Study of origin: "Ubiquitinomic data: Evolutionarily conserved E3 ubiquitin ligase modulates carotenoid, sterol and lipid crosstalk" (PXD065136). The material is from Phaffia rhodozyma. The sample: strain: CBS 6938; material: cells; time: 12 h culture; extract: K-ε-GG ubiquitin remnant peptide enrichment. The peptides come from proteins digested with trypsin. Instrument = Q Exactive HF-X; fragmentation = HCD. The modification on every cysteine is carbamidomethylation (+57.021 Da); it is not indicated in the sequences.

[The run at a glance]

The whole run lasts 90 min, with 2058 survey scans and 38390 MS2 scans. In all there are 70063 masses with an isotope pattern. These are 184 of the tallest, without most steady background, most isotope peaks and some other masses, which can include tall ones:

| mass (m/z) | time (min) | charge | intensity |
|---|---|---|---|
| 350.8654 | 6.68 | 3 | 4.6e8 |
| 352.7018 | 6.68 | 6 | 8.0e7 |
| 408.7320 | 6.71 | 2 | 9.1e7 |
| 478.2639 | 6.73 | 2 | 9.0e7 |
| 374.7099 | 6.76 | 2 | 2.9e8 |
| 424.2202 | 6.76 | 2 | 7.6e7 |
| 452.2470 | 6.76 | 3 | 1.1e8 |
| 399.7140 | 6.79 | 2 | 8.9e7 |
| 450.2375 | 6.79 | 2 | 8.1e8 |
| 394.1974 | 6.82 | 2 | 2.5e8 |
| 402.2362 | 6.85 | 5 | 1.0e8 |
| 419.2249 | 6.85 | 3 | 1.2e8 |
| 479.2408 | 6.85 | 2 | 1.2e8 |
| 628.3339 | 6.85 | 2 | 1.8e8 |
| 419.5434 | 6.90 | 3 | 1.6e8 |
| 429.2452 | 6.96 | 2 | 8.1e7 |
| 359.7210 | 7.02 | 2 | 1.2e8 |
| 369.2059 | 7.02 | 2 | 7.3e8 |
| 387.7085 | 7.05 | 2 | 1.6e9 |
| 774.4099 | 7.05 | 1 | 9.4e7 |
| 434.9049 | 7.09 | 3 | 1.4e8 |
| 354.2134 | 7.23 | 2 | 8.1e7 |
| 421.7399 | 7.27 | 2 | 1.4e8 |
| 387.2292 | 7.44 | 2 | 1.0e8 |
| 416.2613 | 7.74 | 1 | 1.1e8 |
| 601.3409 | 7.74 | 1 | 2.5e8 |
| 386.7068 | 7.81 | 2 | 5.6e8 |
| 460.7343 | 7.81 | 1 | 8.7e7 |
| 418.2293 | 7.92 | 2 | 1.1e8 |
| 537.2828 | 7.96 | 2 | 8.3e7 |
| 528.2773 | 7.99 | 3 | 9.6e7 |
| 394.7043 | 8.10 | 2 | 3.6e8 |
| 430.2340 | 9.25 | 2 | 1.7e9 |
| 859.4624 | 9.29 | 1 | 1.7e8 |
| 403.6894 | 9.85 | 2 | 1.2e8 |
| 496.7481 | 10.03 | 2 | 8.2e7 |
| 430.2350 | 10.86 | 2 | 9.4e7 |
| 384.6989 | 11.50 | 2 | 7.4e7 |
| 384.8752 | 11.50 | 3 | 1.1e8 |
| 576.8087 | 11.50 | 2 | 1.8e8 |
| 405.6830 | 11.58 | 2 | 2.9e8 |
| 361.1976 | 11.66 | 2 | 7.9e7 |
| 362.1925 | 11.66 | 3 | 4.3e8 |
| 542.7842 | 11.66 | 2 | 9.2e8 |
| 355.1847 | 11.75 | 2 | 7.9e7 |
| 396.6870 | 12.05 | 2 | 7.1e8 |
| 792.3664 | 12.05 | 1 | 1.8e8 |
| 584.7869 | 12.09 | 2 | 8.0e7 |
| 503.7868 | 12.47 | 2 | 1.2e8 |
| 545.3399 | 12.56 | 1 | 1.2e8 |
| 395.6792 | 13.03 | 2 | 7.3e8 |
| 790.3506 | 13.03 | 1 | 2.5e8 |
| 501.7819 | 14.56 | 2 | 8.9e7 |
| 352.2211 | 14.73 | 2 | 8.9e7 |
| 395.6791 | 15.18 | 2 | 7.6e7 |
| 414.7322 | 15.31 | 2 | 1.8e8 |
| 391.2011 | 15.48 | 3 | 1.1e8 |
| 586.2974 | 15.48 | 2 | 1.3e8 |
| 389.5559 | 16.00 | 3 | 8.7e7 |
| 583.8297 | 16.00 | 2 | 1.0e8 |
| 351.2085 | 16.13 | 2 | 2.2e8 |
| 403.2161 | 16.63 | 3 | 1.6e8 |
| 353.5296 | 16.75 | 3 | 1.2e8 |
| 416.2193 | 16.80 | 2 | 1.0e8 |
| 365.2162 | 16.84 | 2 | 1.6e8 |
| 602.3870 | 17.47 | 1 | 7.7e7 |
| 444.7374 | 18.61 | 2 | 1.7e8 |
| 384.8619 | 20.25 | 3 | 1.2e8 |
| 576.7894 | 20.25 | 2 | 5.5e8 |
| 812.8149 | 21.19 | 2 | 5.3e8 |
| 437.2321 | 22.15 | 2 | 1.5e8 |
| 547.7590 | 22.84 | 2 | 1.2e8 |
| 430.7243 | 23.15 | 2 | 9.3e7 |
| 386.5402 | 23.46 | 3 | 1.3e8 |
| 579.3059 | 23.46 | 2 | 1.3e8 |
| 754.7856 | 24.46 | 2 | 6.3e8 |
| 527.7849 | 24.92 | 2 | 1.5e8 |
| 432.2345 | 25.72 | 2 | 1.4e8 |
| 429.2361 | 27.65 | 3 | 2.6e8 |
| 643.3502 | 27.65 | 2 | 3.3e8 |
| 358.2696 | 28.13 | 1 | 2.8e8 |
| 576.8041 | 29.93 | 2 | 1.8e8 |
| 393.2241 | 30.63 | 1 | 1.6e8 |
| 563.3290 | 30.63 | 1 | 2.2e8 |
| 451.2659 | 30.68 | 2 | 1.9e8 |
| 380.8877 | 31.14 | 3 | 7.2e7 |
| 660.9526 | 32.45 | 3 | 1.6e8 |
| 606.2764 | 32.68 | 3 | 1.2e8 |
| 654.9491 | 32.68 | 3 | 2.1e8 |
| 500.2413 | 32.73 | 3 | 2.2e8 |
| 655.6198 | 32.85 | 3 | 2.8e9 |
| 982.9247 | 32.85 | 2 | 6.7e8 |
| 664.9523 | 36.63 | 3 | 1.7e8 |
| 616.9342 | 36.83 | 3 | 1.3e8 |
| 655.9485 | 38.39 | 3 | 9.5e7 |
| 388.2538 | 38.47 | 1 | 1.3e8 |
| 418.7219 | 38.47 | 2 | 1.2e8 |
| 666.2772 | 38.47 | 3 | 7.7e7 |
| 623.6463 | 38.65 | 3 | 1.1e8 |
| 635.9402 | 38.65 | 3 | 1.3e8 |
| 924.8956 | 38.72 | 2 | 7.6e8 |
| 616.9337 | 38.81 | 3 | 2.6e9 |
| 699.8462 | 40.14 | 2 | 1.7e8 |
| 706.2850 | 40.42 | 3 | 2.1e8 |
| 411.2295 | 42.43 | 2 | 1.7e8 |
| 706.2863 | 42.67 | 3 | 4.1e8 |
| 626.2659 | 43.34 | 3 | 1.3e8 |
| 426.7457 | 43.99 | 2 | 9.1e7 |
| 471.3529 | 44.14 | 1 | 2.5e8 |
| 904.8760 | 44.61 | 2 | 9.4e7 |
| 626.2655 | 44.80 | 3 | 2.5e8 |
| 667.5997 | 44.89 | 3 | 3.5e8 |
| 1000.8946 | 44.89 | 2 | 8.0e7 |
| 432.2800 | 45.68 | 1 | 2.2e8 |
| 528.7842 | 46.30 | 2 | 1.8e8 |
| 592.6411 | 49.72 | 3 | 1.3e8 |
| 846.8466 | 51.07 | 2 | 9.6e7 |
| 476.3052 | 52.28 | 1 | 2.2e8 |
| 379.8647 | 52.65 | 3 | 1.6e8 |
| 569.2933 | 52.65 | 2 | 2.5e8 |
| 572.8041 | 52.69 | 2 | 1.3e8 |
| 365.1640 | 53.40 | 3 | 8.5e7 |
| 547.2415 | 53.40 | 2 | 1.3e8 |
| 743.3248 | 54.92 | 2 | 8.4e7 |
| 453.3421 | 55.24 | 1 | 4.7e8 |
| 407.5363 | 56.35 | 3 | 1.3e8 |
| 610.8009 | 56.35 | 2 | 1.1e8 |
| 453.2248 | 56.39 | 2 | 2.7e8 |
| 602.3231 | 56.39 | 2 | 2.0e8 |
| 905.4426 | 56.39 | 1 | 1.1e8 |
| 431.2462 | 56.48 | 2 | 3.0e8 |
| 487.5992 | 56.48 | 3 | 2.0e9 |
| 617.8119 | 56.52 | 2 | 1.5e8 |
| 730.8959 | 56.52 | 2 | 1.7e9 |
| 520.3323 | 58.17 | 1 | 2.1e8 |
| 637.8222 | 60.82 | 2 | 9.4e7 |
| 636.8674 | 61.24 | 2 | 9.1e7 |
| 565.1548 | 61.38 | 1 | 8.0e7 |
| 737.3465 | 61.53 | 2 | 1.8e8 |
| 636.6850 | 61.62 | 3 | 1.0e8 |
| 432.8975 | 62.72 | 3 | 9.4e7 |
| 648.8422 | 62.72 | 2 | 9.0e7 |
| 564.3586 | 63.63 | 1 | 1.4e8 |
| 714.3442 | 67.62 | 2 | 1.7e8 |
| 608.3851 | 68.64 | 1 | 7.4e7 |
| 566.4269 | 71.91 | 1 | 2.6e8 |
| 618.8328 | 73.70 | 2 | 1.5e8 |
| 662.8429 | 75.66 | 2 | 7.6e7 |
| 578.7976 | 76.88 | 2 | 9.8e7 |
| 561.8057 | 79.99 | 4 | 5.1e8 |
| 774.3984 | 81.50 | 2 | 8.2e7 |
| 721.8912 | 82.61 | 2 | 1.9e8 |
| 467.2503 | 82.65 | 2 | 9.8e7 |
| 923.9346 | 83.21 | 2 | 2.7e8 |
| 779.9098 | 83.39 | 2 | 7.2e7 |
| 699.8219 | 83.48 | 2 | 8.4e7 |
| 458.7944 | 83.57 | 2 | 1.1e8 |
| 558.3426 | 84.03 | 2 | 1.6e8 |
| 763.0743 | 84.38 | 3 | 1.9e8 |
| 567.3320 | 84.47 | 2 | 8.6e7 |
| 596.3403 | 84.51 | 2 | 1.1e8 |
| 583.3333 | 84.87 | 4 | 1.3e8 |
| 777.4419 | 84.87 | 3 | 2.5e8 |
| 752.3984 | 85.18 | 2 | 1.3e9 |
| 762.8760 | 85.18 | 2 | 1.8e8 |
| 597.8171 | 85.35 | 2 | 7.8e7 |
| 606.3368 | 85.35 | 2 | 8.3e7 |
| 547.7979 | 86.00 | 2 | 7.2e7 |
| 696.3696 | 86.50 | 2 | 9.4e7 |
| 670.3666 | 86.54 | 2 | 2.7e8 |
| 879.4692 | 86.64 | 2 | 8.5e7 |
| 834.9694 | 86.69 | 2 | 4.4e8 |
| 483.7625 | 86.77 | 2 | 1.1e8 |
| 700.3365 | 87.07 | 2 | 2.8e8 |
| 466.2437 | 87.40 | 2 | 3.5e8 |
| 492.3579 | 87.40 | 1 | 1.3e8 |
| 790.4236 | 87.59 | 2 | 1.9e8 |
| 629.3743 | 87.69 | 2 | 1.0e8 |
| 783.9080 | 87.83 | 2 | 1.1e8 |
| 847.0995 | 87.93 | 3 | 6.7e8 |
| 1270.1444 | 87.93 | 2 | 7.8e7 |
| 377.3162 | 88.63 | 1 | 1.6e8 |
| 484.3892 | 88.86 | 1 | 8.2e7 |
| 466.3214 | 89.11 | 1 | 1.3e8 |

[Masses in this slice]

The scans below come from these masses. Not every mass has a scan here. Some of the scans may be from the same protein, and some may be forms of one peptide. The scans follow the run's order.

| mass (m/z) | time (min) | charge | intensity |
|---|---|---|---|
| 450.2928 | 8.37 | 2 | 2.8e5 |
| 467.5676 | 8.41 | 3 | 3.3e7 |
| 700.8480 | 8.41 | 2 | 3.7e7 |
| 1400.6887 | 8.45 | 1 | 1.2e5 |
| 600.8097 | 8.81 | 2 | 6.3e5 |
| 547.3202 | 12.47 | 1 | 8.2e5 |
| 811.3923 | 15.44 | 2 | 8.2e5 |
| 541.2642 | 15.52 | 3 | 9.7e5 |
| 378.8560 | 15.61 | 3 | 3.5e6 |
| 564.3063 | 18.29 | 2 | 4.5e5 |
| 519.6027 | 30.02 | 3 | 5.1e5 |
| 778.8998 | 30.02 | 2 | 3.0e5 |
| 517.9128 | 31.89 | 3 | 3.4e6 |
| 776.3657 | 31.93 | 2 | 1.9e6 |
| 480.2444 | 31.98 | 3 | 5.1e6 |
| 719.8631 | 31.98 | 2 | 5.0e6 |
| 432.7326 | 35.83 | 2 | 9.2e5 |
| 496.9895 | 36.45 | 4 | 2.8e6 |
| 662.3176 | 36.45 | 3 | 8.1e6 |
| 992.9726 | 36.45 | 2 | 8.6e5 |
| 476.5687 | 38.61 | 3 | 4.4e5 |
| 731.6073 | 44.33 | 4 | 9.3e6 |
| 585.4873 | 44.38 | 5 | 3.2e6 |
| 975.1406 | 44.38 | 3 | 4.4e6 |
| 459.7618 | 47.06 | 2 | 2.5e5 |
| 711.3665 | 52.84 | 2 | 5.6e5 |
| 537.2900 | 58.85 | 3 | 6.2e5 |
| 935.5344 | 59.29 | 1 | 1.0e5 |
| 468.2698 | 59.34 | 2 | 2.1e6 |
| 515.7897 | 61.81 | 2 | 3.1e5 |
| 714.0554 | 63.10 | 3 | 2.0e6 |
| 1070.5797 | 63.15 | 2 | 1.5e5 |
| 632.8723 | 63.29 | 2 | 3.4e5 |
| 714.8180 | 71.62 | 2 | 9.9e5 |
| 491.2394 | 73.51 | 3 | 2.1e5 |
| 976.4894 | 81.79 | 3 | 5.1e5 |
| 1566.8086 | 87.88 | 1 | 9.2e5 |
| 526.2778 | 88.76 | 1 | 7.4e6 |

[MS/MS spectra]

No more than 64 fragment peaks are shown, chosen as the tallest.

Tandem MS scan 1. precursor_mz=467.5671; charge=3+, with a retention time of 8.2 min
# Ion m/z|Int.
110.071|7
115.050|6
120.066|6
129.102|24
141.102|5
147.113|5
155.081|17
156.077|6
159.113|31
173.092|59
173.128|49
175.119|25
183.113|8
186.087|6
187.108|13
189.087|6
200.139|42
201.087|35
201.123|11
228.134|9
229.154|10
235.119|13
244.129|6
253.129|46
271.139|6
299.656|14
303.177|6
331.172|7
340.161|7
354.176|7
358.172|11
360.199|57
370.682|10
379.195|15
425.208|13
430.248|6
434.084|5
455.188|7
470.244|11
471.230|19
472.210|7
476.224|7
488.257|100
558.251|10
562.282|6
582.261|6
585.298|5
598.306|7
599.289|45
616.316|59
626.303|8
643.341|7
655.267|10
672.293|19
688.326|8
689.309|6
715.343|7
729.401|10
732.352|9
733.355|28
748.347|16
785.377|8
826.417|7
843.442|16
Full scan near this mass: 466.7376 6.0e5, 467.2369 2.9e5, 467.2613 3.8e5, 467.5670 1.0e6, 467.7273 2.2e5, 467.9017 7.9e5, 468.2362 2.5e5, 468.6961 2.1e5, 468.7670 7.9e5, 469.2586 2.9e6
Explained peaks: 173.092 is a2 | 175.119 is y1 | 186.087 is int QG | 200.139 is int NI-CO | 201.087 is b2 | 228.134 is int NI | 303.177 is y2 | 358.172 is int DK(gg) | 360.199 is y3 | 470.244 is y4-H2O | 471.230 is y4-NH3 | 488.257 is y4 | 558.251 is b4 | 585.298 is int DK(gg)NI | 599.289 is y5-NH3 | 616.316 is y5 | 655.267 is b5-NH3 | 672.293 is b5 | 729.401 is y6 | 785.377 is b6 | 826.417 is y7-NH3 | 843.442 is y7
Putative peptide: AEDK(gg)NIQQGQR - 99%
Source protein: Sugar transporter (A0A0F7SGX7, Phaffia rhodozyma)

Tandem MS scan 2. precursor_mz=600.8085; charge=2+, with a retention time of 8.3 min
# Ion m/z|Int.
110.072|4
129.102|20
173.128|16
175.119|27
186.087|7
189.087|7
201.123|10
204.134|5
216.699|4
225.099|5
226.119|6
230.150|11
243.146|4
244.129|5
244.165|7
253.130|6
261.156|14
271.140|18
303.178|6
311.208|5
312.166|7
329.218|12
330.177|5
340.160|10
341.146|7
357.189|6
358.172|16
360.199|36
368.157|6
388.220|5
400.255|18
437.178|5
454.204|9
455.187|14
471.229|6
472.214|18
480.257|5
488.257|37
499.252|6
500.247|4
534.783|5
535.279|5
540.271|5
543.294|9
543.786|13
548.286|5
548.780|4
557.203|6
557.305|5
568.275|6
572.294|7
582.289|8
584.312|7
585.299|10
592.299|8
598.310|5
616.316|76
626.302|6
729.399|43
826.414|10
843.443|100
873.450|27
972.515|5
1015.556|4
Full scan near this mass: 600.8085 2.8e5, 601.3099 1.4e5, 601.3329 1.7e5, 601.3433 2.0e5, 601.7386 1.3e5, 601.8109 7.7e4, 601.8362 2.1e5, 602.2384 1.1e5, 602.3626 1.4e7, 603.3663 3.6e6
Relative to scan 1, this peptide measures about 200.08 Da lighter. The peaks in common include that scan's y1, y2, y3, y4, y5, y6 and y7. Shifted by that mass: scan 1's b4 to 358.172 (b2 here), b5 to 472.214 (b3 here), b6 to 585.299 (b4 here).
Explained peaks: 175.119 is y1 | 186.087 is int QG | 303.178 is y2 | 330.177 is a2 | 340.160 is b2-H2O | 341.146 is b2-NH3 | 357.189 is int K(gg)N | 358.172 is b2 | 360.199 is y3 | 454.204 is b3-H2O | 455.187 is b3-NH3 | 471.229 is y4-NH3 | 472.214 is b3 | 488.257 is y4 | 534.783 is y8-NH3++ | 543.294 is y8++ | 557.305 is a4 | 568.275 is b4-NH3 | 585.299 is b4 | 592.299 is parent-NH3++ | 616.316 is y5 | 729.399 is y6 | 826.414 is y7-NH3 | 843.443 is y7
Putative peptide: DK(gg)NIQQGQR - 99%
Source protein: Sugar transporter (A0A0F7SGX7, Phaffia rhodozyma)

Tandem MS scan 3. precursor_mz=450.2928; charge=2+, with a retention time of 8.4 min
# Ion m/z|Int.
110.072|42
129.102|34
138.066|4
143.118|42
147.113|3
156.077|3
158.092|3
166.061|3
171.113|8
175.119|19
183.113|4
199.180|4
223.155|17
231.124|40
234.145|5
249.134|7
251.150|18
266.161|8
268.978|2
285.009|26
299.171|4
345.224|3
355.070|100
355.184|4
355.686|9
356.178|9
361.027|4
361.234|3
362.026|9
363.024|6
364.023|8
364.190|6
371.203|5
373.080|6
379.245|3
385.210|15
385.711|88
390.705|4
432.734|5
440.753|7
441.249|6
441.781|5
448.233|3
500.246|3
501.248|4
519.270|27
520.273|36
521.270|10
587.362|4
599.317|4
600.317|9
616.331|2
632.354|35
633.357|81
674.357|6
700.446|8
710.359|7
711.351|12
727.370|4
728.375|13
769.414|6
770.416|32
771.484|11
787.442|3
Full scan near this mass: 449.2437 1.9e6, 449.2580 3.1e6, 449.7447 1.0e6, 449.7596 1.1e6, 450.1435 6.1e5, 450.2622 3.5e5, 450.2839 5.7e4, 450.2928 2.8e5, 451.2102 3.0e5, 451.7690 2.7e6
Explained peaks: 158.092 is y1-NH3 | 175.119 is y1 | 183.113 is b2-NH3 | 345.224 is y3 | 441.781 is parent-NH3++ | 587.362 is y4 | 700.446 is y5 | 771.484 is y6
Putative peptide: KALK(gg)GLR - 90%
Source protein: Mechanosensitive ion channel protein (A0A0F7ST59, Phaffia rhodozyma)
Probably mixed in: GIQVEHSK (2+), giving 147.113 is y1 | 171.113 is b2 | 234.145 is y2 | 299.171 is b3 | 371.203 is y3 | 500.246 is y4 | 599.317 is y5 | 727.370 is y6

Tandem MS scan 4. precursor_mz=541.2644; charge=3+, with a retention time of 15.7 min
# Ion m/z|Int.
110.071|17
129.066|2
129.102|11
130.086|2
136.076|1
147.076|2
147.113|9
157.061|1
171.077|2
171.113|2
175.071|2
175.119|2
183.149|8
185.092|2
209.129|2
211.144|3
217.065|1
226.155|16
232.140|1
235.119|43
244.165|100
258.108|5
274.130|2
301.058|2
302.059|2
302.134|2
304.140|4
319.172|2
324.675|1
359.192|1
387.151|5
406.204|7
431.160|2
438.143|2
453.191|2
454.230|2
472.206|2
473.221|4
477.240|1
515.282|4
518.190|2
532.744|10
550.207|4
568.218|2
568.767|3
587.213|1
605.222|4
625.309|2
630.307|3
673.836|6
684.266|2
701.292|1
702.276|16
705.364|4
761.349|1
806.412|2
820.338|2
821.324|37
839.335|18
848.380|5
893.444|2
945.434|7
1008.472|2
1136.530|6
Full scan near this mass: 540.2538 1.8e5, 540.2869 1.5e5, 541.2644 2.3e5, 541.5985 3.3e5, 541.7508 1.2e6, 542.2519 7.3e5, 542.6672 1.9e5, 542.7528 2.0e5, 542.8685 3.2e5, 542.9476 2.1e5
Explained peaks: 147.076 is a2 | 157.061 is b2-H2O | 175.071 is b2 | 175.119 is y1 | 232.140 is y2 | 258.108 is b3-H2O | 319.172 is y3 | 324.675 is y5++ | 406.204 is y4 | 568.767 is y11++ | 625.309 is y12++ | 673.836 is y13++ | 705.364 is y6 | 806.412 is y7 | 893.444 is y8 | 1008.472 is y9 | 1136.530 is y11
Putative peptide: SSTPIGADSTGK(gg)SSGR - 90%
Source protein: Mechanosensitive ion channel protein (A0A0F7ST59, Phaffia rhodozyma)

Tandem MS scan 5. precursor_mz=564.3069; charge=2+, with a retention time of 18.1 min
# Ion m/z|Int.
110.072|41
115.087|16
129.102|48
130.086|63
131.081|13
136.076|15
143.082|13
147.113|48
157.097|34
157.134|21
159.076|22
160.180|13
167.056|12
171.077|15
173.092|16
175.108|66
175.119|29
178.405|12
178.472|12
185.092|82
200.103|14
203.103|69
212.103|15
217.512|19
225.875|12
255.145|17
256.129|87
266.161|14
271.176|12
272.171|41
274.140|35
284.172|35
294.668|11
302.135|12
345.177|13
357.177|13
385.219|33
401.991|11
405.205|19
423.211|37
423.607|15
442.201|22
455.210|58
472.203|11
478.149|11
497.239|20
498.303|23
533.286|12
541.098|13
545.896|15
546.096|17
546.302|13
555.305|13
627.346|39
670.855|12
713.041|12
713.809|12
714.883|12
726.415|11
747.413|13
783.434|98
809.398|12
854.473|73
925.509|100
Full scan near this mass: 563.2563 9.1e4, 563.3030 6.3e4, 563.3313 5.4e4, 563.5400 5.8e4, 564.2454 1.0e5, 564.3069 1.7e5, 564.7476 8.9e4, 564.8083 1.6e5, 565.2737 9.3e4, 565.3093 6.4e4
Explained peaks: 110.072 is imm. H | 115.087 is int AA-CO | 129.102 is y1-H2O | 130.086 is y1-NH3 | 143.082 is int AA | 147.113 is y1 | 157.097 is int GV | 173.092 is int TA | 175.108 is a2 | 185.092 is b2-H2O | 200.103 is int AAG | 203.103 is b2 | 256.129 is b3-H2O | 266.161 is y2-H2O | 274.140 is b3 | 284.172 is y2 | 345.177 is b4 | 357.177 is int AGVE | 385.219 is y3 | 498.303 is y4 | 555.305 is parent-H2O++ | 627.346 is y5 | 726.415 is y6 | 783.434 is y7 | 854.473 is y8 | 925.509 is y9
Putative peptide: TTAAGVEITHK - 99%
Source protein: Replication factor C subunit 1 (A0A0F7SQI4, Phaffia rhodozyma)

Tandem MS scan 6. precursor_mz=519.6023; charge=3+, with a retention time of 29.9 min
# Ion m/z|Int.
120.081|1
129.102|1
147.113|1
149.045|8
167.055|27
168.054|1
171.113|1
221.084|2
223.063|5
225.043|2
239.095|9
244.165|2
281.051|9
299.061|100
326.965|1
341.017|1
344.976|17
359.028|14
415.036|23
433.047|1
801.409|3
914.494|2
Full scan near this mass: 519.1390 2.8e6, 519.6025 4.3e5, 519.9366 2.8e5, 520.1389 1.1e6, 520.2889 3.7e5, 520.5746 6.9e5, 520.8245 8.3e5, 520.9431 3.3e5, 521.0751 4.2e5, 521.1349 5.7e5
Explained peaks: 129.102 is y1-H2O | 147.113 is y1 | 171.113 is b2 | 244.165 is y2 | 801.409 is y6 | 914.494 is y7
Putative peptide: IGSADAQLGEK(gg)EPK - 90%
Source protein: Synaptic vesicle transporter SVOP and related transporters (Major facilitator superfamily) (A0A0F7SZ66, Phaffia rhodozyma)

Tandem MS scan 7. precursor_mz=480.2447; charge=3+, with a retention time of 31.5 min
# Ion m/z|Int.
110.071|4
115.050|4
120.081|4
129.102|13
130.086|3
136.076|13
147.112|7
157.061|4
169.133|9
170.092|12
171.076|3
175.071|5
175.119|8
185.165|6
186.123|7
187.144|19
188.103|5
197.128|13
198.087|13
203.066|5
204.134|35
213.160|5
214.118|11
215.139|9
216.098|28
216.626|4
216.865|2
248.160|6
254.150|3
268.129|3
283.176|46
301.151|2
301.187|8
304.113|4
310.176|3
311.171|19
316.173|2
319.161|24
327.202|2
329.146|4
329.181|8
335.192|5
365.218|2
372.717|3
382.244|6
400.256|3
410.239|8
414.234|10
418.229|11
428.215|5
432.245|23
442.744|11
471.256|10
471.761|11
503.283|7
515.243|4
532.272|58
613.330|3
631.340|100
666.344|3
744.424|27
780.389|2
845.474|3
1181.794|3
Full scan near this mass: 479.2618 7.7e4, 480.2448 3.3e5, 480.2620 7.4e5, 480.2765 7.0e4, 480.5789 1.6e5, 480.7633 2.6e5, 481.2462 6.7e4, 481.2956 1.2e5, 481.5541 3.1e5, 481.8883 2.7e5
Explained peaks: 129.102 is y1-H2O | 130.086 is y1-NH3 | 136.076 is imm. Y | 147.112 is y1 | 175.071 is a2 | 203.066 is b2 | 216.626 is y4++ | 248.160 is y2 | 304.113 is b3 | 335.192 is y3 | 414.234 is y4-H2O | 432.245 is y4 | 503.283 is y5 | 666.344 is y6 | 780.389 is y7
Putative peptide: SDTLK(gg)NYAPSTK - 90%
Source protein: Mechanosensitive ion channel protein (A0A0F7ST59, Phaffia rhodozyma)
Probably mixed in: GGTLVNVDGK (2+), giving 115.050 is b2 | 204.134 is y2 | 216.098 is b3 | 319.161 is y3 | 329.181 is b4 | 418.229 is y4 | 532.272 is y5 | 631.340 is y6 | 744.424 is y7 | 845.474 is y8

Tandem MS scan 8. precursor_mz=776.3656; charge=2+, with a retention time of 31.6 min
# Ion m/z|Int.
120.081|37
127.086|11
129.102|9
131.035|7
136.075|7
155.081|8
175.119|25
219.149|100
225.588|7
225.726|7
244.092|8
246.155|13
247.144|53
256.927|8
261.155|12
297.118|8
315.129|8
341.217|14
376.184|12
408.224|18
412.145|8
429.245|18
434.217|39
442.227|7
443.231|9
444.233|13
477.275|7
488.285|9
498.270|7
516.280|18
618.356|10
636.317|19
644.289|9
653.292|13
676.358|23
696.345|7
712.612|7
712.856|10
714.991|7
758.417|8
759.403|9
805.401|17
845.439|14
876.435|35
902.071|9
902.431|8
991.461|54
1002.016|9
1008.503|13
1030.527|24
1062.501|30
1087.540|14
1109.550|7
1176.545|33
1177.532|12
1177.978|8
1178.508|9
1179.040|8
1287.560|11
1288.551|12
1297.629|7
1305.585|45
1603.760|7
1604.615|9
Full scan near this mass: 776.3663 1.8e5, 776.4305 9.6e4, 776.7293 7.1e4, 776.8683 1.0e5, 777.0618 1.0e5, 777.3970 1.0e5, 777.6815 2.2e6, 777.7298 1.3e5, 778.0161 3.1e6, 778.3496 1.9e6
Explained peaks: 120.081 is imm. F | 175.119 is y1 | 219.149 is a2 | 244.092 is int EN | 246.155 is y2 | 247.144 is b2 | 297.118 is int ENA-H2O | 315.129 is int ENA | 376.184 is b3 | 434.217 is y4 | 644.289 is y11-H2O++ | 653.292 is y11++ | 676.358 is y5 | 805.401 is y6 | 876.435 is y7 | 991.461 is y8 | 1062.501 is y9 | 1176.545 is y10 | 1287.560 is y11-H2O | 1288.551 is b11-H2O | 1305.585 is y11
Putative peptide: FVENADAEK(gg)GMAR - 99%
Source protein: Sugar transporter (A0A0F7SGX7, Phaffia rhodozyma)

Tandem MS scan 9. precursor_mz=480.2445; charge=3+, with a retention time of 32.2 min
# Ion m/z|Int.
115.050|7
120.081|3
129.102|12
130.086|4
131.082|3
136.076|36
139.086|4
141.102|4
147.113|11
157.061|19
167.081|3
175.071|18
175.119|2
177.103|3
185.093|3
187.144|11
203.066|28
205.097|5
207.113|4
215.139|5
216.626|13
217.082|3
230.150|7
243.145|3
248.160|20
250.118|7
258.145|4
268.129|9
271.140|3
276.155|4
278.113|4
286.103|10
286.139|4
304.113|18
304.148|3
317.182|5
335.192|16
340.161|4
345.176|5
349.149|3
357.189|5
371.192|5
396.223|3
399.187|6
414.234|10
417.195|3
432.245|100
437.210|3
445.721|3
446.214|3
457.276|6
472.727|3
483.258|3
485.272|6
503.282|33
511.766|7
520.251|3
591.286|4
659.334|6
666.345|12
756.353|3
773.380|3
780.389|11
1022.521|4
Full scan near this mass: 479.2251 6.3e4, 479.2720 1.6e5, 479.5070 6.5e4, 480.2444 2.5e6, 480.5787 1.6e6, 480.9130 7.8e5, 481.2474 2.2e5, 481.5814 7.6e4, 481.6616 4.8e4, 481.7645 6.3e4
Same precursor as scan 7. Recurring here: scan 7's y1, y2, y3, y4, y4++, y5, y6 and y7.
Explained peaks: 129.102 is y1-H2O | 130.086 is y1-NH3 | 136.076 is imm. Y | 147.113 is y1 | 167.081 is int PS-H2O | 175.071 is a2 | 185.093 is int PS | 187.144 is int TL-CO | 203.066 is b2 | 215.139 is int TL | 216.626 is y4++ | 217.082 is int DT | 230.150 is y2-H2O | 248.160 is y2 | 250.118 is int NY-CO | 268.129 is int PST-H2O | 278.113 is int NY | 286.103 is b3-H2O | 286.139 is int PST | 304.113 is b3 | 317.182 is y3-H2O | 335.192 is y3 | 349.149 is int NYA | 357.189 is int K(gg)N | 399.187 is b4-H2O | 414.234 is y4-H2O | 417.195 is b4 | 432.245 is y4 | 457.276 is int TLK(gg) | 485.272 is y5-H2O | 503.282 is y5 | 511.766 is y8++ | 520.251 is int K(gg)NY | 591.286 is int K(gg)NYA | 659.334 is b5 | 666.345 is y6 | 756.353 is b6-NH3 | 773.380 is b6 | 780.389 is y7 | 1022.521 is y8
Putative peptide: SDTLK(gg)NYAPSTK - 99%
Source protein: Mechanosensitive ion channel protein (A0A0F7ST59, Phaffia rhodozyma)

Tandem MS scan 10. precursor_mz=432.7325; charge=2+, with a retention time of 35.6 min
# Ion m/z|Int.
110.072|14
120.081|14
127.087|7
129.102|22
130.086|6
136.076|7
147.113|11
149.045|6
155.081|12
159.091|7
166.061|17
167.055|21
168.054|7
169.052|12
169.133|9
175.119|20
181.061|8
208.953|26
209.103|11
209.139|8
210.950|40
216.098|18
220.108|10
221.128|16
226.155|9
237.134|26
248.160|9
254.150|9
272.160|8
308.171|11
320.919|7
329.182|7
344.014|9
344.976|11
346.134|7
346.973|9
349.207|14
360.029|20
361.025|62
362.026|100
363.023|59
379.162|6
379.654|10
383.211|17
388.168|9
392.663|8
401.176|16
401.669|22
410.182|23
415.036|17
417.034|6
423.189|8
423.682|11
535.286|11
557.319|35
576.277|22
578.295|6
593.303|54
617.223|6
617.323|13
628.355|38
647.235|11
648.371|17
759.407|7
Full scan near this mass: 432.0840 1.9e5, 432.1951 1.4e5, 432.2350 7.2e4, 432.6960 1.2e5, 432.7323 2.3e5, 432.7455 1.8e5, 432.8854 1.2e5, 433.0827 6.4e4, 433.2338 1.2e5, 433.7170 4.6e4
Explained peaks: 129.102 is y1-H2O | 130.086 is y1-NH3 | 147.113 is y1 | 159.091 is imm. W | 216.098 is b2 | 248.160 is y2 | 329.182 is b3 | 349.207 is y3 | 535.286 is y4 | 648.371 is y5 | 759.407 is y6-NH3
Putative peptide: SQLWTTK via the M+1 peak - 40%; alternatively SQIWTTK via the M+1 peak - 40%; alternatively something unlisted - 20%
The sequence fits with Ile and with Leu.
Source protein: Replication factor C subunit 1 (A0A0F7SQI4, Phaffia rhodozyma), if the peptide is right

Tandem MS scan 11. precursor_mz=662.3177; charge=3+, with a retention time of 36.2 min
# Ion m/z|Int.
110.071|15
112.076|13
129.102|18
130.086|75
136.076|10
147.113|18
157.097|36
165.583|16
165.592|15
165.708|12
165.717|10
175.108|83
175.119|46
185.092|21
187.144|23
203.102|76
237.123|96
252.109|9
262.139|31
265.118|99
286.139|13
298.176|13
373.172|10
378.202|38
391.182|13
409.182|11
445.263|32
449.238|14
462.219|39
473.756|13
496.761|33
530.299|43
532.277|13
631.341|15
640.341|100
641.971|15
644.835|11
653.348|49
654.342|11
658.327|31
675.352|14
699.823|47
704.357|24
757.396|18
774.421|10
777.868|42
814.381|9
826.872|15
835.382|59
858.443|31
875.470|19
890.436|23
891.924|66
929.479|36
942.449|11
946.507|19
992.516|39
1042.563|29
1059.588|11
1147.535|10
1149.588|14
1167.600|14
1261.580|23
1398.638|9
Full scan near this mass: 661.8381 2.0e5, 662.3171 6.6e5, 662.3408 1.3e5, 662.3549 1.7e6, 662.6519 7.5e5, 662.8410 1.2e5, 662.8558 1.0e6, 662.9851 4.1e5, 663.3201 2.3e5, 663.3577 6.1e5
Explained peaks: 110.071 is imm. H | 129.102 is y1-H2O | 130.086 is y1-NH3 | 147.113 is y1 | 175.108 is a2 | 185.092 is b2-H2O | 203.102 is b2 | 262.139 is y2 | 286.139 is int IDG | 298.176 is b3-H2O | 373.172 is y3-H2O | 391.182 is y3 | 409.182 is int DGVH | 462.219 is y4 | 699.823 is y10++ | 704.357 is y5 | 777.868 is y12++ | 826.872 is y13-NH3++ | 835.382 is y13++ | 890.436 is y6 | 891.924 is y14++ | 942.449 is y15++ | 1147.535 is y8 | 1261.580 is y9 | 1398.638 is y10
Putative peptide: TTIDGVHNEQWK(gg)AEDK - 99%
Source protein: Sugar transporter (A0A0F7SGX7, Phaffia rhodozyma)

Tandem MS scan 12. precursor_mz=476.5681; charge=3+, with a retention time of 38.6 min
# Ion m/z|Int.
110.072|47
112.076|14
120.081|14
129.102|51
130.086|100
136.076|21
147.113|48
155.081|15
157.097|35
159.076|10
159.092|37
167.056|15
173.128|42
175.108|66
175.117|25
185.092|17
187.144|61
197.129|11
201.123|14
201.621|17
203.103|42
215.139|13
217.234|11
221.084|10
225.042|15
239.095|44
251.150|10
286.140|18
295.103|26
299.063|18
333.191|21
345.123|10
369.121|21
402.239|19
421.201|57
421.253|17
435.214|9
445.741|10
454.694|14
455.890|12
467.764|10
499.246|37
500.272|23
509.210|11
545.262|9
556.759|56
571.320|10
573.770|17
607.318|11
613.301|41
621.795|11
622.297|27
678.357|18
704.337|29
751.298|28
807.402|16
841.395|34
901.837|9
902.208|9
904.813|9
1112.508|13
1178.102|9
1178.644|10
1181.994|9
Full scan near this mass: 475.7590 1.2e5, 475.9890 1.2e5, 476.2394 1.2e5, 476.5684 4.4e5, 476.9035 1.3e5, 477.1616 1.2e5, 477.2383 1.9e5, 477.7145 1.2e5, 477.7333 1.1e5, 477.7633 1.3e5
Against scan 11, this peptide measures about 557.25 Da lighter. Recurring here: scan 11's b2 and y1. Shifted by that mass, divided by the ion's charge: scan 11's y6 to 333.191 (y2 here), y9 to 704.337 (y5 here), y10 to 841.395 (y6 here), y10++ to 421.201 (y6++ here), y12++ to 499.246 (y8++ here).
Explained peaks: 110.072 is imm. H | 129.102 is y1-H2O | 130.086 is y1-NH3 | 147.113 is y1 | 157.097 is int GV | 159.092 is imm. W | 175.108 is a2 | 185.092 is b2-H2O | 187.144 is int TI-CO | 197.129 is int TI-H2O | 203.103 is b2 | 215.139 is int TI | 286.140 is int IDG | 333.191 is y2 | 421.201 is y6++ | 499.246 is y8++ | 509.210 is int HNEQ | 556.759 is y9++ | 613.301 is y10++ | 704.337 is y5 | 841.395 is y6 | 1112.508 is y9
Putative peptide: TTIDGVHNEQWK - 99%
Source protein: Sugar transporter (A0A0F7SGX7, Phaffia rhodozyma)

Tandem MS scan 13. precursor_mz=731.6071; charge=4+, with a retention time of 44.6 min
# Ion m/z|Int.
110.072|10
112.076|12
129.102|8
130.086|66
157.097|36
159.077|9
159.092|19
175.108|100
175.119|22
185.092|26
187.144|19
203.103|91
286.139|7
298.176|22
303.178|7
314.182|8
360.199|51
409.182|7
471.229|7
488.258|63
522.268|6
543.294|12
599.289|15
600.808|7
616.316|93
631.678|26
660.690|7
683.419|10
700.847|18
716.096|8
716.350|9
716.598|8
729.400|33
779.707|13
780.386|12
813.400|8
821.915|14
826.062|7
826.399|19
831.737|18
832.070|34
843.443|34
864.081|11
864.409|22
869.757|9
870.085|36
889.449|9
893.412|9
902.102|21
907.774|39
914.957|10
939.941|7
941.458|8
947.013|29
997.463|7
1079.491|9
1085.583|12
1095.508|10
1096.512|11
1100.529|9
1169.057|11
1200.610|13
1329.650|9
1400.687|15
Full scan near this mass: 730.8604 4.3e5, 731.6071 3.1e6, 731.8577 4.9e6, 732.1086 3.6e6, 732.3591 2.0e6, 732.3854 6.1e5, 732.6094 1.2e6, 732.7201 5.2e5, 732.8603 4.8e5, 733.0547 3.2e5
Relative to scan 11, this peptide measures about 938.47 Da heavier. Recurring here: scan 11's b2. Shifted by that mass, divided by the ion's charge: scan 11's y1 to 1085.583 (y8 here), y2 to 1200.610 (y9 here), y3 to 1329.650 (y10 here), y4 to 1400.687 (y11 here), y10++ to 1169.057 (y17++ here).
Explained peaks: 110.072 is imm. H | 129.102 is int GV-CO | 157.097 is int GV | 159.092 is imm. W | 175.108 is a2 | 175.119 is y1 | 185.092 is b2-H2O | 203.103 is b2 | 286.139 is int IDG | 298.176 is b3-H2O | 303.178 is y2 | 314.182 is int K(gg)A | 360.199 is y3 | 409.182 is int DGVH | 471.229 is y4-NH3 | 488.258 is y4 | 543.294 is y8++ | 599.289 is y5-NH3 | 600.808 is y9++ | 616.316 is y5 | 700.847 is y11++ | 729.400 is y6 | 779.707 is y17+++ | 813.400 is y12-NH3++ | 821.915 is y12++ | 831.737 is y19+++ | 832.070 is y19+++ isotope | 843.443 is y7 | 870.085 is y20+++ | 907.774 is y21+++ | 914.957 is y13++ | 941.458 is y22+++ | 1085.583 is y8 | 1095.508 is b10 | 1096.512 is b10 isotope | 1100.529 is y16++ | 1169.057 is y17++ | 1200.610 is y9 | 1329.650 is y10 | 1400.687 is y11
Putative peptide: TTIDGVHNEQWK(gg)AEDK(gg)NIQQGQR - 90%
Source protein: Sugar transporter (A0A0F7SGX7, Phaffia rhodozyma)

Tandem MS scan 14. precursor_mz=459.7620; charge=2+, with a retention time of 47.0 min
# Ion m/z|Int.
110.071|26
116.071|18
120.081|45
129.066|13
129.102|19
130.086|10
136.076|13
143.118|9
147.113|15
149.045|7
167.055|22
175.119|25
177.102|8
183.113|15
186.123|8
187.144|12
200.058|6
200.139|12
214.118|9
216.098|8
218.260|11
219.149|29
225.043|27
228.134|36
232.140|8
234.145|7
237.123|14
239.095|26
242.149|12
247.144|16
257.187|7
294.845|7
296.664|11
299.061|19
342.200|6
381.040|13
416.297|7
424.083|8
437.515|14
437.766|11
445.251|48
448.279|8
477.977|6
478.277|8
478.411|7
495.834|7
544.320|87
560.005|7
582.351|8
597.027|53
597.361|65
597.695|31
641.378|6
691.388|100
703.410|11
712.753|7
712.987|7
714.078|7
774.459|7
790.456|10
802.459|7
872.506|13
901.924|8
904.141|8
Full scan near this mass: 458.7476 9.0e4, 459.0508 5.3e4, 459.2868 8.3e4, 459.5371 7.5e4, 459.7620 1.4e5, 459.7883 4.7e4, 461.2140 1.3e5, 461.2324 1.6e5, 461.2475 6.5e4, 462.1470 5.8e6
Explained peaks: 120.081 is imm. F | 129.066 is b2 | 175.119 is y1 | 200.139 is a3 | 228.134 is b3 | 232.140 is y2 | 445.251 is y4 | 544.320 is y5 | 691.388 is y6 | 790.456 is y7
Putative peptide: GAVFVNVGR - 99%
Source protein: D-3-phosphoglycerate dehydrogenase, D-isomer-specific 2-hydroxy acid dehydrogenase superfamily (A0A0F7SSJ9, Phaffia rhodozyma)

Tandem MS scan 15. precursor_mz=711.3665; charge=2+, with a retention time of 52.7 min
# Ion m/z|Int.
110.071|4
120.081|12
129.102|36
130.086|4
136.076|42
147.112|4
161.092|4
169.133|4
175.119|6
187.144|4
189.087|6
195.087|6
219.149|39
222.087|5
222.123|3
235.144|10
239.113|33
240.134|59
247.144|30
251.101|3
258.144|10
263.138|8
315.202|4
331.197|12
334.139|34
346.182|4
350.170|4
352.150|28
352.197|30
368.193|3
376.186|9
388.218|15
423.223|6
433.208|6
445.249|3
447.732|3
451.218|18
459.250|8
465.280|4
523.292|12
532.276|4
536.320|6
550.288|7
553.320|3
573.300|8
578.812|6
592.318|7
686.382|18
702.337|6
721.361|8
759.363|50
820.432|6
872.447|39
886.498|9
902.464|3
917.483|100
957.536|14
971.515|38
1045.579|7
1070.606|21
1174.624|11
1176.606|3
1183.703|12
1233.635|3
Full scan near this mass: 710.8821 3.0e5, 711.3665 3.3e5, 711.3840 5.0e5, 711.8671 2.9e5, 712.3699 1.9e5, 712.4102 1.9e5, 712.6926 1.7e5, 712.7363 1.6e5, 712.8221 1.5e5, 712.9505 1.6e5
Explained peaks: 129.102 is y1-H2O | 130.086 is y1-NH3 | 136.076 is imm. Y | 147.112 is y1 | 161.092 is a2 | 189.087 is b2 | 331.197 is y3 | 334.139 is b3-H2O | 350.170 is int SYV | 352.150 is b3 | 388.218 is y4 | 423.223 is a4 | 433.208 is b4-H2O | 451.218 is b4 | 459.250 is y5 | 532.276 is b5-H2O | 550.288 is b5 | 573.300 is y6 | 702.337 is y7 | 759.363 is y8 | 872.447 is y9 | 971.515 is y10 | 1233.635 is y12
Putative peptide: TSYVVLGENAGPSK - 99%
Source protein: Replication factor C subunit 1 (A0A0F7SQI4, Phaffia rhodozyma)

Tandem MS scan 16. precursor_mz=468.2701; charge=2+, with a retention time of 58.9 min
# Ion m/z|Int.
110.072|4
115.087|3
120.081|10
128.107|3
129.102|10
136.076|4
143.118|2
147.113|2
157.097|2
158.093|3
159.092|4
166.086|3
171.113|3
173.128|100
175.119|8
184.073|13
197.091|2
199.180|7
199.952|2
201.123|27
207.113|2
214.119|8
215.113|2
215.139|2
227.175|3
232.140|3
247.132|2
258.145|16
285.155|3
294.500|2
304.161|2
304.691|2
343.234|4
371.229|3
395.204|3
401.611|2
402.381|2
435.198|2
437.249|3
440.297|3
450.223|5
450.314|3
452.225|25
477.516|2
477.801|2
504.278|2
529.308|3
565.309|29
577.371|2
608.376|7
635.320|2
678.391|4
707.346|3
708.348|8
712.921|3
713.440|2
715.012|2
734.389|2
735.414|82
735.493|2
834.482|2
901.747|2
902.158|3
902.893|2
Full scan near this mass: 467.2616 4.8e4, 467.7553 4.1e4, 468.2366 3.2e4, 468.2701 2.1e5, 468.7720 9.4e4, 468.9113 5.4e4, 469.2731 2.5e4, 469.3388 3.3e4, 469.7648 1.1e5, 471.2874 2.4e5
Explained peaks: 129.102 is int VG-CO | 136.076 is imm. Y | 143.118 is int GL-CO | 157.097 is int VG | 158.093 is y1-NH3 | 171.113 is int GL | 173.128 is a2 | 175.119 is y1 | 199.180 is int LL-CO | 201.123 is b2 | 215.113 is y2-NH3 | 227.175 is int LL | 232.140 is y2 | 258.145 is b3 | 343.234 is a4 | 371.229 is b4 | 395.204 is y3 | 435.198 is y4-NH3 | 452.225 is y4 | 565.309 is y5 | 678.391 is y6 | 735.414 is y7 | 834.482 is y8
Putative peptide: TVGLLGYGR - 99%
Source protein: D-3-phosphoglycerate dehydrogenase, D-isomer-specific 2-hydroxy acid dehydrogenase superfamily (A0A0F7SSJ9, Phaffia rhodozyma)

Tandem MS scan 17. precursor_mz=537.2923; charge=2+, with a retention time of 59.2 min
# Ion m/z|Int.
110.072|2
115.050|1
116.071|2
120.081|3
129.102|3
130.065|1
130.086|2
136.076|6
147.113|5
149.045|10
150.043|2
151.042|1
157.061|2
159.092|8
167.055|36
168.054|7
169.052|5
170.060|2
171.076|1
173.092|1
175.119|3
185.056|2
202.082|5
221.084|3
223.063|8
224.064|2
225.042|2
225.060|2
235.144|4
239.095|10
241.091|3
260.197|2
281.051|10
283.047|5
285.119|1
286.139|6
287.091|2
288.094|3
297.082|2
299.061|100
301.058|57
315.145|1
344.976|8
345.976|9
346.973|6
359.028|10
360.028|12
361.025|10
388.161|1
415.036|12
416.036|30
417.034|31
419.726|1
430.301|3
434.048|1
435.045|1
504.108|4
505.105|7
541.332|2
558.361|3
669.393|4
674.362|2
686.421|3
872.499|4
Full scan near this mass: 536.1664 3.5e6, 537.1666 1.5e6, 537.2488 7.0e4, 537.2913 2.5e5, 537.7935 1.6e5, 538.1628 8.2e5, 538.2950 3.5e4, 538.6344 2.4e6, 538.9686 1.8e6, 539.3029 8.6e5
Explained peaks: 129.102 is y1-H2O | 130.086 is y1-NH3 | 147.113 is y1 | 159.092 is imm. W | 185.056 is b2-NH3 | 202.082 is b2 | 260.197 is y2 | 388.161 is b3 | 430.301 is y4 | 541.332 is y5-NH3 | 558.361 is y5 | 669.393 is y6-NH3 | 686.421 is y6 | 872.499 is y7
Putative peptide: SNWQQGLLK - 90%
Source protein: Mechanosensitive ion channel protein (A0A0F7ST59, Phaffia rhodozyma)

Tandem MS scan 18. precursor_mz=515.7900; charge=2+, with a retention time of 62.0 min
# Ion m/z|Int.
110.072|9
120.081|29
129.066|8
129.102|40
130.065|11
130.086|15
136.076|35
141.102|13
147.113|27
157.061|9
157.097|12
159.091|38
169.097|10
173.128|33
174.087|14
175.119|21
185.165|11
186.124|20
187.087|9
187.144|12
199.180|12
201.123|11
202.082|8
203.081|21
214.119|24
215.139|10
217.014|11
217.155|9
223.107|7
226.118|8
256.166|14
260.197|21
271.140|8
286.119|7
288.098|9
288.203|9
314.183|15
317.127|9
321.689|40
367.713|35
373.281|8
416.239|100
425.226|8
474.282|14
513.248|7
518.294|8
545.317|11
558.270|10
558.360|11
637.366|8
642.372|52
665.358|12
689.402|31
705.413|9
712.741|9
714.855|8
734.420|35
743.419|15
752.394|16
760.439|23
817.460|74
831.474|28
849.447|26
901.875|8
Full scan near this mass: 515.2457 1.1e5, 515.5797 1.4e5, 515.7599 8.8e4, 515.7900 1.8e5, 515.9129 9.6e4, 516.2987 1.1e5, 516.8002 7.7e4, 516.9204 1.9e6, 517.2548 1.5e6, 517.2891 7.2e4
Explained peaks: 129.102 is y1-H2O | 130.086 is y1-NH3 | 147.113 is y1 | 186.124 is a3 | 214.119 is b3 | 260.197 is y2 | 271.140 is b4 | 317.127 is int AMN | 373.281 is y3 | 558.360 is y5 | 689.402 is y6 | 743.419 is y7-NH3 | 760.439 is y7 | 817.460 is y8
Putative peptide: GGVGAMNALIK - 99%
Source protein: Replication factor C subunit 1 (A0A0F7SQI4, Phaffia rhodozyma)

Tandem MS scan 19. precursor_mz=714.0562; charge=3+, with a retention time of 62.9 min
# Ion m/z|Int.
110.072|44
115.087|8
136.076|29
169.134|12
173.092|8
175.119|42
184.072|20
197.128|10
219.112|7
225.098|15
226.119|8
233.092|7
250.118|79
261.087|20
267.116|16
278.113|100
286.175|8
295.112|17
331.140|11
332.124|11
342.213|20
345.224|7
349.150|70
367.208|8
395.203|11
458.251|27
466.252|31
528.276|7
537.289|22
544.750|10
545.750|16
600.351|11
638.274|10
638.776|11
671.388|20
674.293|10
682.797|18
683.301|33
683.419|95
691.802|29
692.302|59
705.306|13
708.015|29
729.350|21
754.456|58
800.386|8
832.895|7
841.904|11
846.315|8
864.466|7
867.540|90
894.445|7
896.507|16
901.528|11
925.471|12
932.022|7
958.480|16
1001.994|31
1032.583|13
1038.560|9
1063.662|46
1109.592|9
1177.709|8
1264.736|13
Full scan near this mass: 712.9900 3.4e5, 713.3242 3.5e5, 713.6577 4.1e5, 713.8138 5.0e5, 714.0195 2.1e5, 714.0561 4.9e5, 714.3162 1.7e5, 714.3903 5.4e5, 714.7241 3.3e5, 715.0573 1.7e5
Explained peaks: 136.076 is imm. Y | 169.134 is int PV-CO | 175.119 is y1 | 197.128 is int PV | 226.119 is int PQ | 250.118 is a2 | 261.087 is b2-NH3 | 278.113 is b2 | 331.140 is b3-H2O | 332.124 is b3-NH3 | 342.213 is y6++ | 345.224 is y3 | 349.150 is b3 | 528.276 is int PSTK(gg) | 683.419 is y6 | 729.350 is int PSTK(gg)SN | 754.456 is y7 | 867.540 is y8 | 896.507 is y16++ | 925.471 is b17-NH3++ | 932.022 is y17++ | 1063.662 is y10 | 1177.709 is y11 | 1264.736 is y12
Putative peptide: NYAPSTK(gg)SNPVLAPQIAVR - 99%
Source protein: Mechanosensitive ion channel protein (A0A0F7ST59, Phaffia rhodozyma)

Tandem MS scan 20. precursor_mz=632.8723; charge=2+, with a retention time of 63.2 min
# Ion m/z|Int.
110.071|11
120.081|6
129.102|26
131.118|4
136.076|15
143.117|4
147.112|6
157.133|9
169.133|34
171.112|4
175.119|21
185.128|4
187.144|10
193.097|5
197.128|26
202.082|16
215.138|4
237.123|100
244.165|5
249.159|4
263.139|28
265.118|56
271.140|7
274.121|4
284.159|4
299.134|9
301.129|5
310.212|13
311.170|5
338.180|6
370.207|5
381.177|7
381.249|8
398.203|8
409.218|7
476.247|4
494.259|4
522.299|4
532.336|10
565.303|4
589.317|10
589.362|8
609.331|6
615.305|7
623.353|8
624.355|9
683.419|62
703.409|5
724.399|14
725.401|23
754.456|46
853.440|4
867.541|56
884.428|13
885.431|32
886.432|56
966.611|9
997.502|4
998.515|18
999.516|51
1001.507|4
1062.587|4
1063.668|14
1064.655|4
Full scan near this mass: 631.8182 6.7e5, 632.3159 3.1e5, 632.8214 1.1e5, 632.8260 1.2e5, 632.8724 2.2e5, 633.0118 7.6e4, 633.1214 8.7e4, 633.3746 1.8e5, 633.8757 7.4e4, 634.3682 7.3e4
Against scan 19, this peptide measures about 875.42 Da lighter. Shared peaks include that scan's y1, y6, y7, y8 and y10.
Explained peaks: 175.119 is y1 | 202.082 is b2 | 271.140 is a3 | 299.134 is b3 | 310.212 is int PVL | 311.170 is int NPV | 370.207 is a4 | 381.177 is b4-NH3 | 381.249 is int PVLA | 398.203 is b4 | 494.259 is b5-NH3 | 532.336 is y10++ | 565.303 is b6-NH3 | 624.355 is parent-NH3++ | 683.419 is y6 | 754.456 is y7 | 867.541 is y8 | 966.611 is y9 | 1063.668 is y10
Putative peptide: SNPVLAPQIAVR - 99%
Source protein: Mechanosensitive ion channel protein (A0A0F7ST59, Phaffia rhodozyma)

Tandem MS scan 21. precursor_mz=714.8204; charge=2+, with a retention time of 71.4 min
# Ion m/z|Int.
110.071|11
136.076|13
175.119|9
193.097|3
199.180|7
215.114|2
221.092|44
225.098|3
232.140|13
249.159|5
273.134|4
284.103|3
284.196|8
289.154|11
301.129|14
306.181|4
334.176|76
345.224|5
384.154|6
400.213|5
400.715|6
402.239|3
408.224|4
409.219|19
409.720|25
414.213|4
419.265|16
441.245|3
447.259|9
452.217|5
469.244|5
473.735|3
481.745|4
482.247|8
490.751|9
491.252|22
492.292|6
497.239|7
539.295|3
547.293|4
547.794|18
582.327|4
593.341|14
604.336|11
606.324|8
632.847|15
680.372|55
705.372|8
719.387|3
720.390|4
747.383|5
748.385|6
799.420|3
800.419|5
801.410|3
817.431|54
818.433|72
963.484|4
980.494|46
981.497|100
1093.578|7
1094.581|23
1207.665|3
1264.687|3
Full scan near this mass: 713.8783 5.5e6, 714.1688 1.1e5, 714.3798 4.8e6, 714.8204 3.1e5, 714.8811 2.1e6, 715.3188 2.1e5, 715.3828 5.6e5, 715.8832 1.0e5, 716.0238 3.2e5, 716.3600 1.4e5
Explained peaks: 408.224 is y2 | 491.252 is y3-H2O | 606.324 is y4
Putative peptide: DSDDAFTAPTK(gg)F - 60%; alternatively something unlisted - 40%
Source protein: Sugar transporter (A0A0F7SGX7, Phaffia rhodozyma), if the peptide is right

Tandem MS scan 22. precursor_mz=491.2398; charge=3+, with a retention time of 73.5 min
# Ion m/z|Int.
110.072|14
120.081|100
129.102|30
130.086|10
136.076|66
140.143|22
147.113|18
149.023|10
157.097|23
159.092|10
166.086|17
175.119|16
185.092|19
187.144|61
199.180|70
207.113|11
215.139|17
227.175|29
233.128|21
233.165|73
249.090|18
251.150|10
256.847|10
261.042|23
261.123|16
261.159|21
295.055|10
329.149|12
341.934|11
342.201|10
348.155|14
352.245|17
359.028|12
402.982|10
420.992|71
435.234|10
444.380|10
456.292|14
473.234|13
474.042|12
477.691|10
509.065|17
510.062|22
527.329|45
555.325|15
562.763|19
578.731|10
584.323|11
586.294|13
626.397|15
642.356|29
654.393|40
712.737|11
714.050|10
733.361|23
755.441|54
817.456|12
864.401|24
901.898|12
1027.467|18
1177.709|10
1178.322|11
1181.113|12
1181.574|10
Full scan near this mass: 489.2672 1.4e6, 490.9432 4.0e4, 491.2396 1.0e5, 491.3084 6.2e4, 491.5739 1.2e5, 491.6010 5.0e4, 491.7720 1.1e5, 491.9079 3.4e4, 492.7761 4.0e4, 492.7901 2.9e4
Explained peaks: 110.072 is imm. H | 120.081 is imm. F | 129.102 is y1-H2O | 130.086 is y1-NH3 | 136.076 is imm. Y | 147.113 is y1 | 233.165 is a2 | 261.159 is b2 | 348.155 is int SPY | 562.763 is y9++ | 586.294 is y5 | 733.361 is y6 | 864.401 is y7 | 1027.467 is y8
Putative peptide: LFSPYMFSHTNK - 99%
Source protein: Replication factor C subunit 1 (A0A0F7SQI4, Phaffia rhodozyma)

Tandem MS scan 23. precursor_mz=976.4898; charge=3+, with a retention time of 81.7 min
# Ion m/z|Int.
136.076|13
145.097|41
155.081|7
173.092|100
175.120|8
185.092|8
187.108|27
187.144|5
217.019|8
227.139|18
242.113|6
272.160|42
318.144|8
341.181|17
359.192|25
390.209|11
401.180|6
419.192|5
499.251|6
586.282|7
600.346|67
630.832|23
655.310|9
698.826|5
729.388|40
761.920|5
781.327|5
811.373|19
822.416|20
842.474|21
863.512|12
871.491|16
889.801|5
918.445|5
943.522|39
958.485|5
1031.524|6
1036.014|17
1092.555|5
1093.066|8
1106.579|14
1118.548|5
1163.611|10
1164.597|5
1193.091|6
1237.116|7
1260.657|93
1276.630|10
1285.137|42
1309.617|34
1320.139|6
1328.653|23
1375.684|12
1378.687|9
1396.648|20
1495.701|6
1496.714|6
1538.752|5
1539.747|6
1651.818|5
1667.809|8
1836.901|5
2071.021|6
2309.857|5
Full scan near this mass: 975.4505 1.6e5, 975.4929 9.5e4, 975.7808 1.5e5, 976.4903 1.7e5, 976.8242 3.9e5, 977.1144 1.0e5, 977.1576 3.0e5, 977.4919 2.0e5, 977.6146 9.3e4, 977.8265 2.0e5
Explained peaks: 136.076 is imm. Y | 145.097 is a2 | 155.081 is b2-H2O | 173.092 is b2 | 175.120 is y1 | 185.092 is int SP | 187.108 is int VS | 272.160 is b3 | 318.144 is int PGY | 341.181 is b4-H2O | 359.192 is b4 | 390.209 is y3 | 419.192 is int PGYT | 499.251 is int PSSNL | 600.346 is y5 | 630.832 is y11++ | 729.388 is y6 | 842.474 is y7 | 943.522 is y8 | 1036.014 is y18++ | 1092.555 is y19++ | 1093.066 is y19++ isotope | 1106.579 is y9 | 1163.611 is y10 | 1193.091 is y21++ | 1260.657 is y11 | 1276.630 is b13 | 1285.137 is y23++ | 1320.139 is y24-NH3++ | 1328.653 is y24++ | 1375.684 is y12 | 1538.752 is y13 | 1539.747 is y13 isotope | 1651.818 is y14 | 1667.809 is b16 | 1836.901 is y16 | 2071.021 is y18
Putative peptide: TAVSPSSNLPHGQLYDPGYTIEPISQR - 99%
Source protein: Mechanosensitive ion channel protein (A0A0F7ST59, Phaffia rhodozyma)

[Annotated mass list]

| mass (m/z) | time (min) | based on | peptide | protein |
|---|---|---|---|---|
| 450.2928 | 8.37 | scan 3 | KALK(gg)GLR | Mechanosensitive ion channel protein (A0A0F7ST59) |
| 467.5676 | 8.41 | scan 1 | AEDK(gg)NIQQGQR | Sugar transporter (A0A0F7SGX7) |
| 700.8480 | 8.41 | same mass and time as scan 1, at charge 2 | AEDK(gg)NIQQGQR | Sugar transporter (A0A0F7SGX7) |
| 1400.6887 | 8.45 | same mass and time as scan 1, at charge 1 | AEDK(gg)NIQQGQR | Sugar transporter (A0A0F7SGX7) |
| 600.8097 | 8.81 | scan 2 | DK(gg)NIQQGQR | Sugar transporter (A0A0F7SGX7) |
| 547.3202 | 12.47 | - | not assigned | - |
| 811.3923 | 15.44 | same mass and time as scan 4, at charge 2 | SSTPIGADSTGK(gg)SSGR | Mechanosensitive ion channel protein (A0A0F7ST59) |
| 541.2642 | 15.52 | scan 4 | SSTPIGADSTGK(gg)SSGR | Mechanosensitive ion channel protein (A0A0F7ST59) |
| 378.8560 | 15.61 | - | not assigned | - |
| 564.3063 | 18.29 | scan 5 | TTAAGVEITHK | Replication factor C subunit 1 (A0A0F7SQI4) |
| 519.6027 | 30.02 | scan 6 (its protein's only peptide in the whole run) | IGSADAQLGEK(gg)EPK | Synaptic vesicle transporter SVOP and related transporters (Major facilitator superfamily) (A0A0F7SZ66) (rests on one peptide) |
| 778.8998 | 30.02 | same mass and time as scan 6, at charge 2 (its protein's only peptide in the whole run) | IGSADAQLGEK(gg)EPK | Synaptic vesicle transporter SVOP and related transporters (Major facilitator superfamily) (A0A0F7SZ66) (rests on one peptide) |
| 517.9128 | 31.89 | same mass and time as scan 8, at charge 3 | FVENADAEK(gg)GMAR | Sugar transporter (A0A0F7SGX7) |
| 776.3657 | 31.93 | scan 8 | FVENADAEK(gg)GMAR | Sugar transporter (A0A0F7SGX7) |
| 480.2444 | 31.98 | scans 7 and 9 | SDTLK(gg)NYAPSTK | Mechanosensitive ion channel protein (A0A0F7ST59) |
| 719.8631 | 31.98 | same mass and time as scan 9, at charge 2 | SDTLK(gg)NYAPSTK | Mechanosensitive ion channel protein (A0A0F7ST59) |
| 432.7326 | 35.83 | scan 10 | SQLWTTK via the M+1 peak (only a guess) | Replication factor C subunit 1 (A0A0F7SQI4), if the peptide is right |
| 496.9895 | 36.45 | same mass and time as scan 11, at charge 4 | TTIDGVHNEQWK(gg)AEDK | Sugar transporter (A0A0F7SGX7) |
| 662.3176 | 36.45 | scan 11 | TTIDGVHNEQWK(gg)AEDK | Sugar transporter (A0A0F7SGX7) |
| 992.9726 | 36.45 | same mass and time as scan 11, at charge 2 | TTIDGVHNEQWK(gg)AEDK | Sugar transporter (A0A0F7SGX7) |
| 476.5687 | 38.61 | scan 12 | TTIDGVHNEQWK | Sugar transporter (A0A0F7SGX7) |
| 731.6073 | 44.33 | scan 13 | TTIDGVHNEQWK(gg)AEDK(gg)NIQQGQR | Sugar transporter (A0A0F7SGX7) |
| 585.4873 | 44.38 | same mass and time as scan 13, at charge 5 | TTIDGVHNEQWK(gg)AEDK(gg)NIQQGQR | Sugar transporter (A0A0F7SGX7) |
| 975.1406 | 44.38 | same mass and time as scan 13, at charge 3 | TTIDGVHNEQWK(gg)AEDK(gg)NIQQGQR | Sugar transporter (A0A0F7SGX7) |
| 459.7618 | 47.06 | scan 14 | GAVFVNVGR | D-3-phosphoglycerate dehydrogenase, D-isomer-specific 2-hydroxy acid dehydrogenase superfamily (A0A0F7SSJ9) |
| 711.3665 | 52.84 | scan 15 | TSYVVLGENAGPSK | Replication factor C subunit 1 (A0A0F7SQI4) |
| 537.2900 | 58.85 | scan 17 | SNWQQGLLK | Mechanosensitive ion channel protein (A0A0F7ST59) |
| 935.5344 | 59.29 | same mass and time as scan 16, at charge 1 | TVGLLGYGR | D-3-phosphoglycerate dehydrogenase, D-isomer-specific 2-hydroxy acid dehydrogenase superfamily (A0A0F7SSJ9) |
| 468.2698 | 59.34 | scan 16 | TVGLLGYGR | D-3-phosphoglycerate dehydrogenase, D-isomer-specific 2-hydroxy acid dehydrogenase superfamily (A0A0F7SSJ9) |
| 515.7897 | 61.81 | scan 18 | GGVGAMNALIK | Replication factor C subunit 1 (A0A0F7SQI4) |
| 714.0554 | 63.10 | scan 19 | NYAPSTK(gg)SNPVLAPQIAVR | Mechanosensitive ion channel protein (A0A0F7ST59) |
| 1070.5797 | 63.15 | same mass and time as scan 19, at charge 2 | NYAPSTK(gg)SNPVLAPQIAVR | Mechanosensitive ion channel protein (A0A0F7ST59) |
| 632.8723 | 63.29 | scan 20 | SNPVLAPQIAVR | Mechanosensitive ion channel protein (A0A0F7ST59) |
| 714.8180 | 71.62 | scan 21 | DSDDAFTAPTK(gg)F (uncertain) | Sugar transporter (A0A0F7SGX7), if the peptide is right |
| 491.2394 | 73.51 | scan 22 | LFSPYMFSHTNK | Replication factor C subunit 1 (A0A0F7SQI4) |
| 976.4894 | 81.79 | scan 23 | TAVSPSSNLPHGQLYDPGYTIEPISQR | Mechanosensitive ion channel protein (A0A0F7ST59) |
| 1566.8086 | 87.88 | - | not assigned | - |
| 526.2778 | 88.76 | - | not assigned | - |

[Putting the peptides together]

- Scans 1, 2, 8, 11, 12 and 13: 6 peptides of Sugar transporter (A0A0F7SGX7, Phaffia rhodozyma). These scans cover residues 488-523 of its 536 residues. Scan 21 may belong here too.
- Scans 3, 4, 7, 9, 17, 19, 20 and 23: 7 peptides of Mechanosensitive ion channel protein (A0A0F7ST59, Phaffia rhodozyma). These scans cover residues 70-85, 331-361, 662-670 and 738-764 of its 844 residues.
- Scans 5, 15, 18 and 22: 4 peptides of Replication factor C subunit 1 (A0A0F7SQI4, Phaffia rhodozyma). These scans cover residues 322-335, 538-548, 565-575 and 688-699 of its 997 residues. Scan 10 may belong here too.
- Scans 14 and 16: 2 peptides of D-3-phosphoglycerate dehydrogenase, D-isomer-specific 2-hydroxy acid dehydrogenase superfamily (A0A0F7SSJ9, Phaffia rhodozyma). These scans cover residues 166-174 and 265-273 of its 361 residues.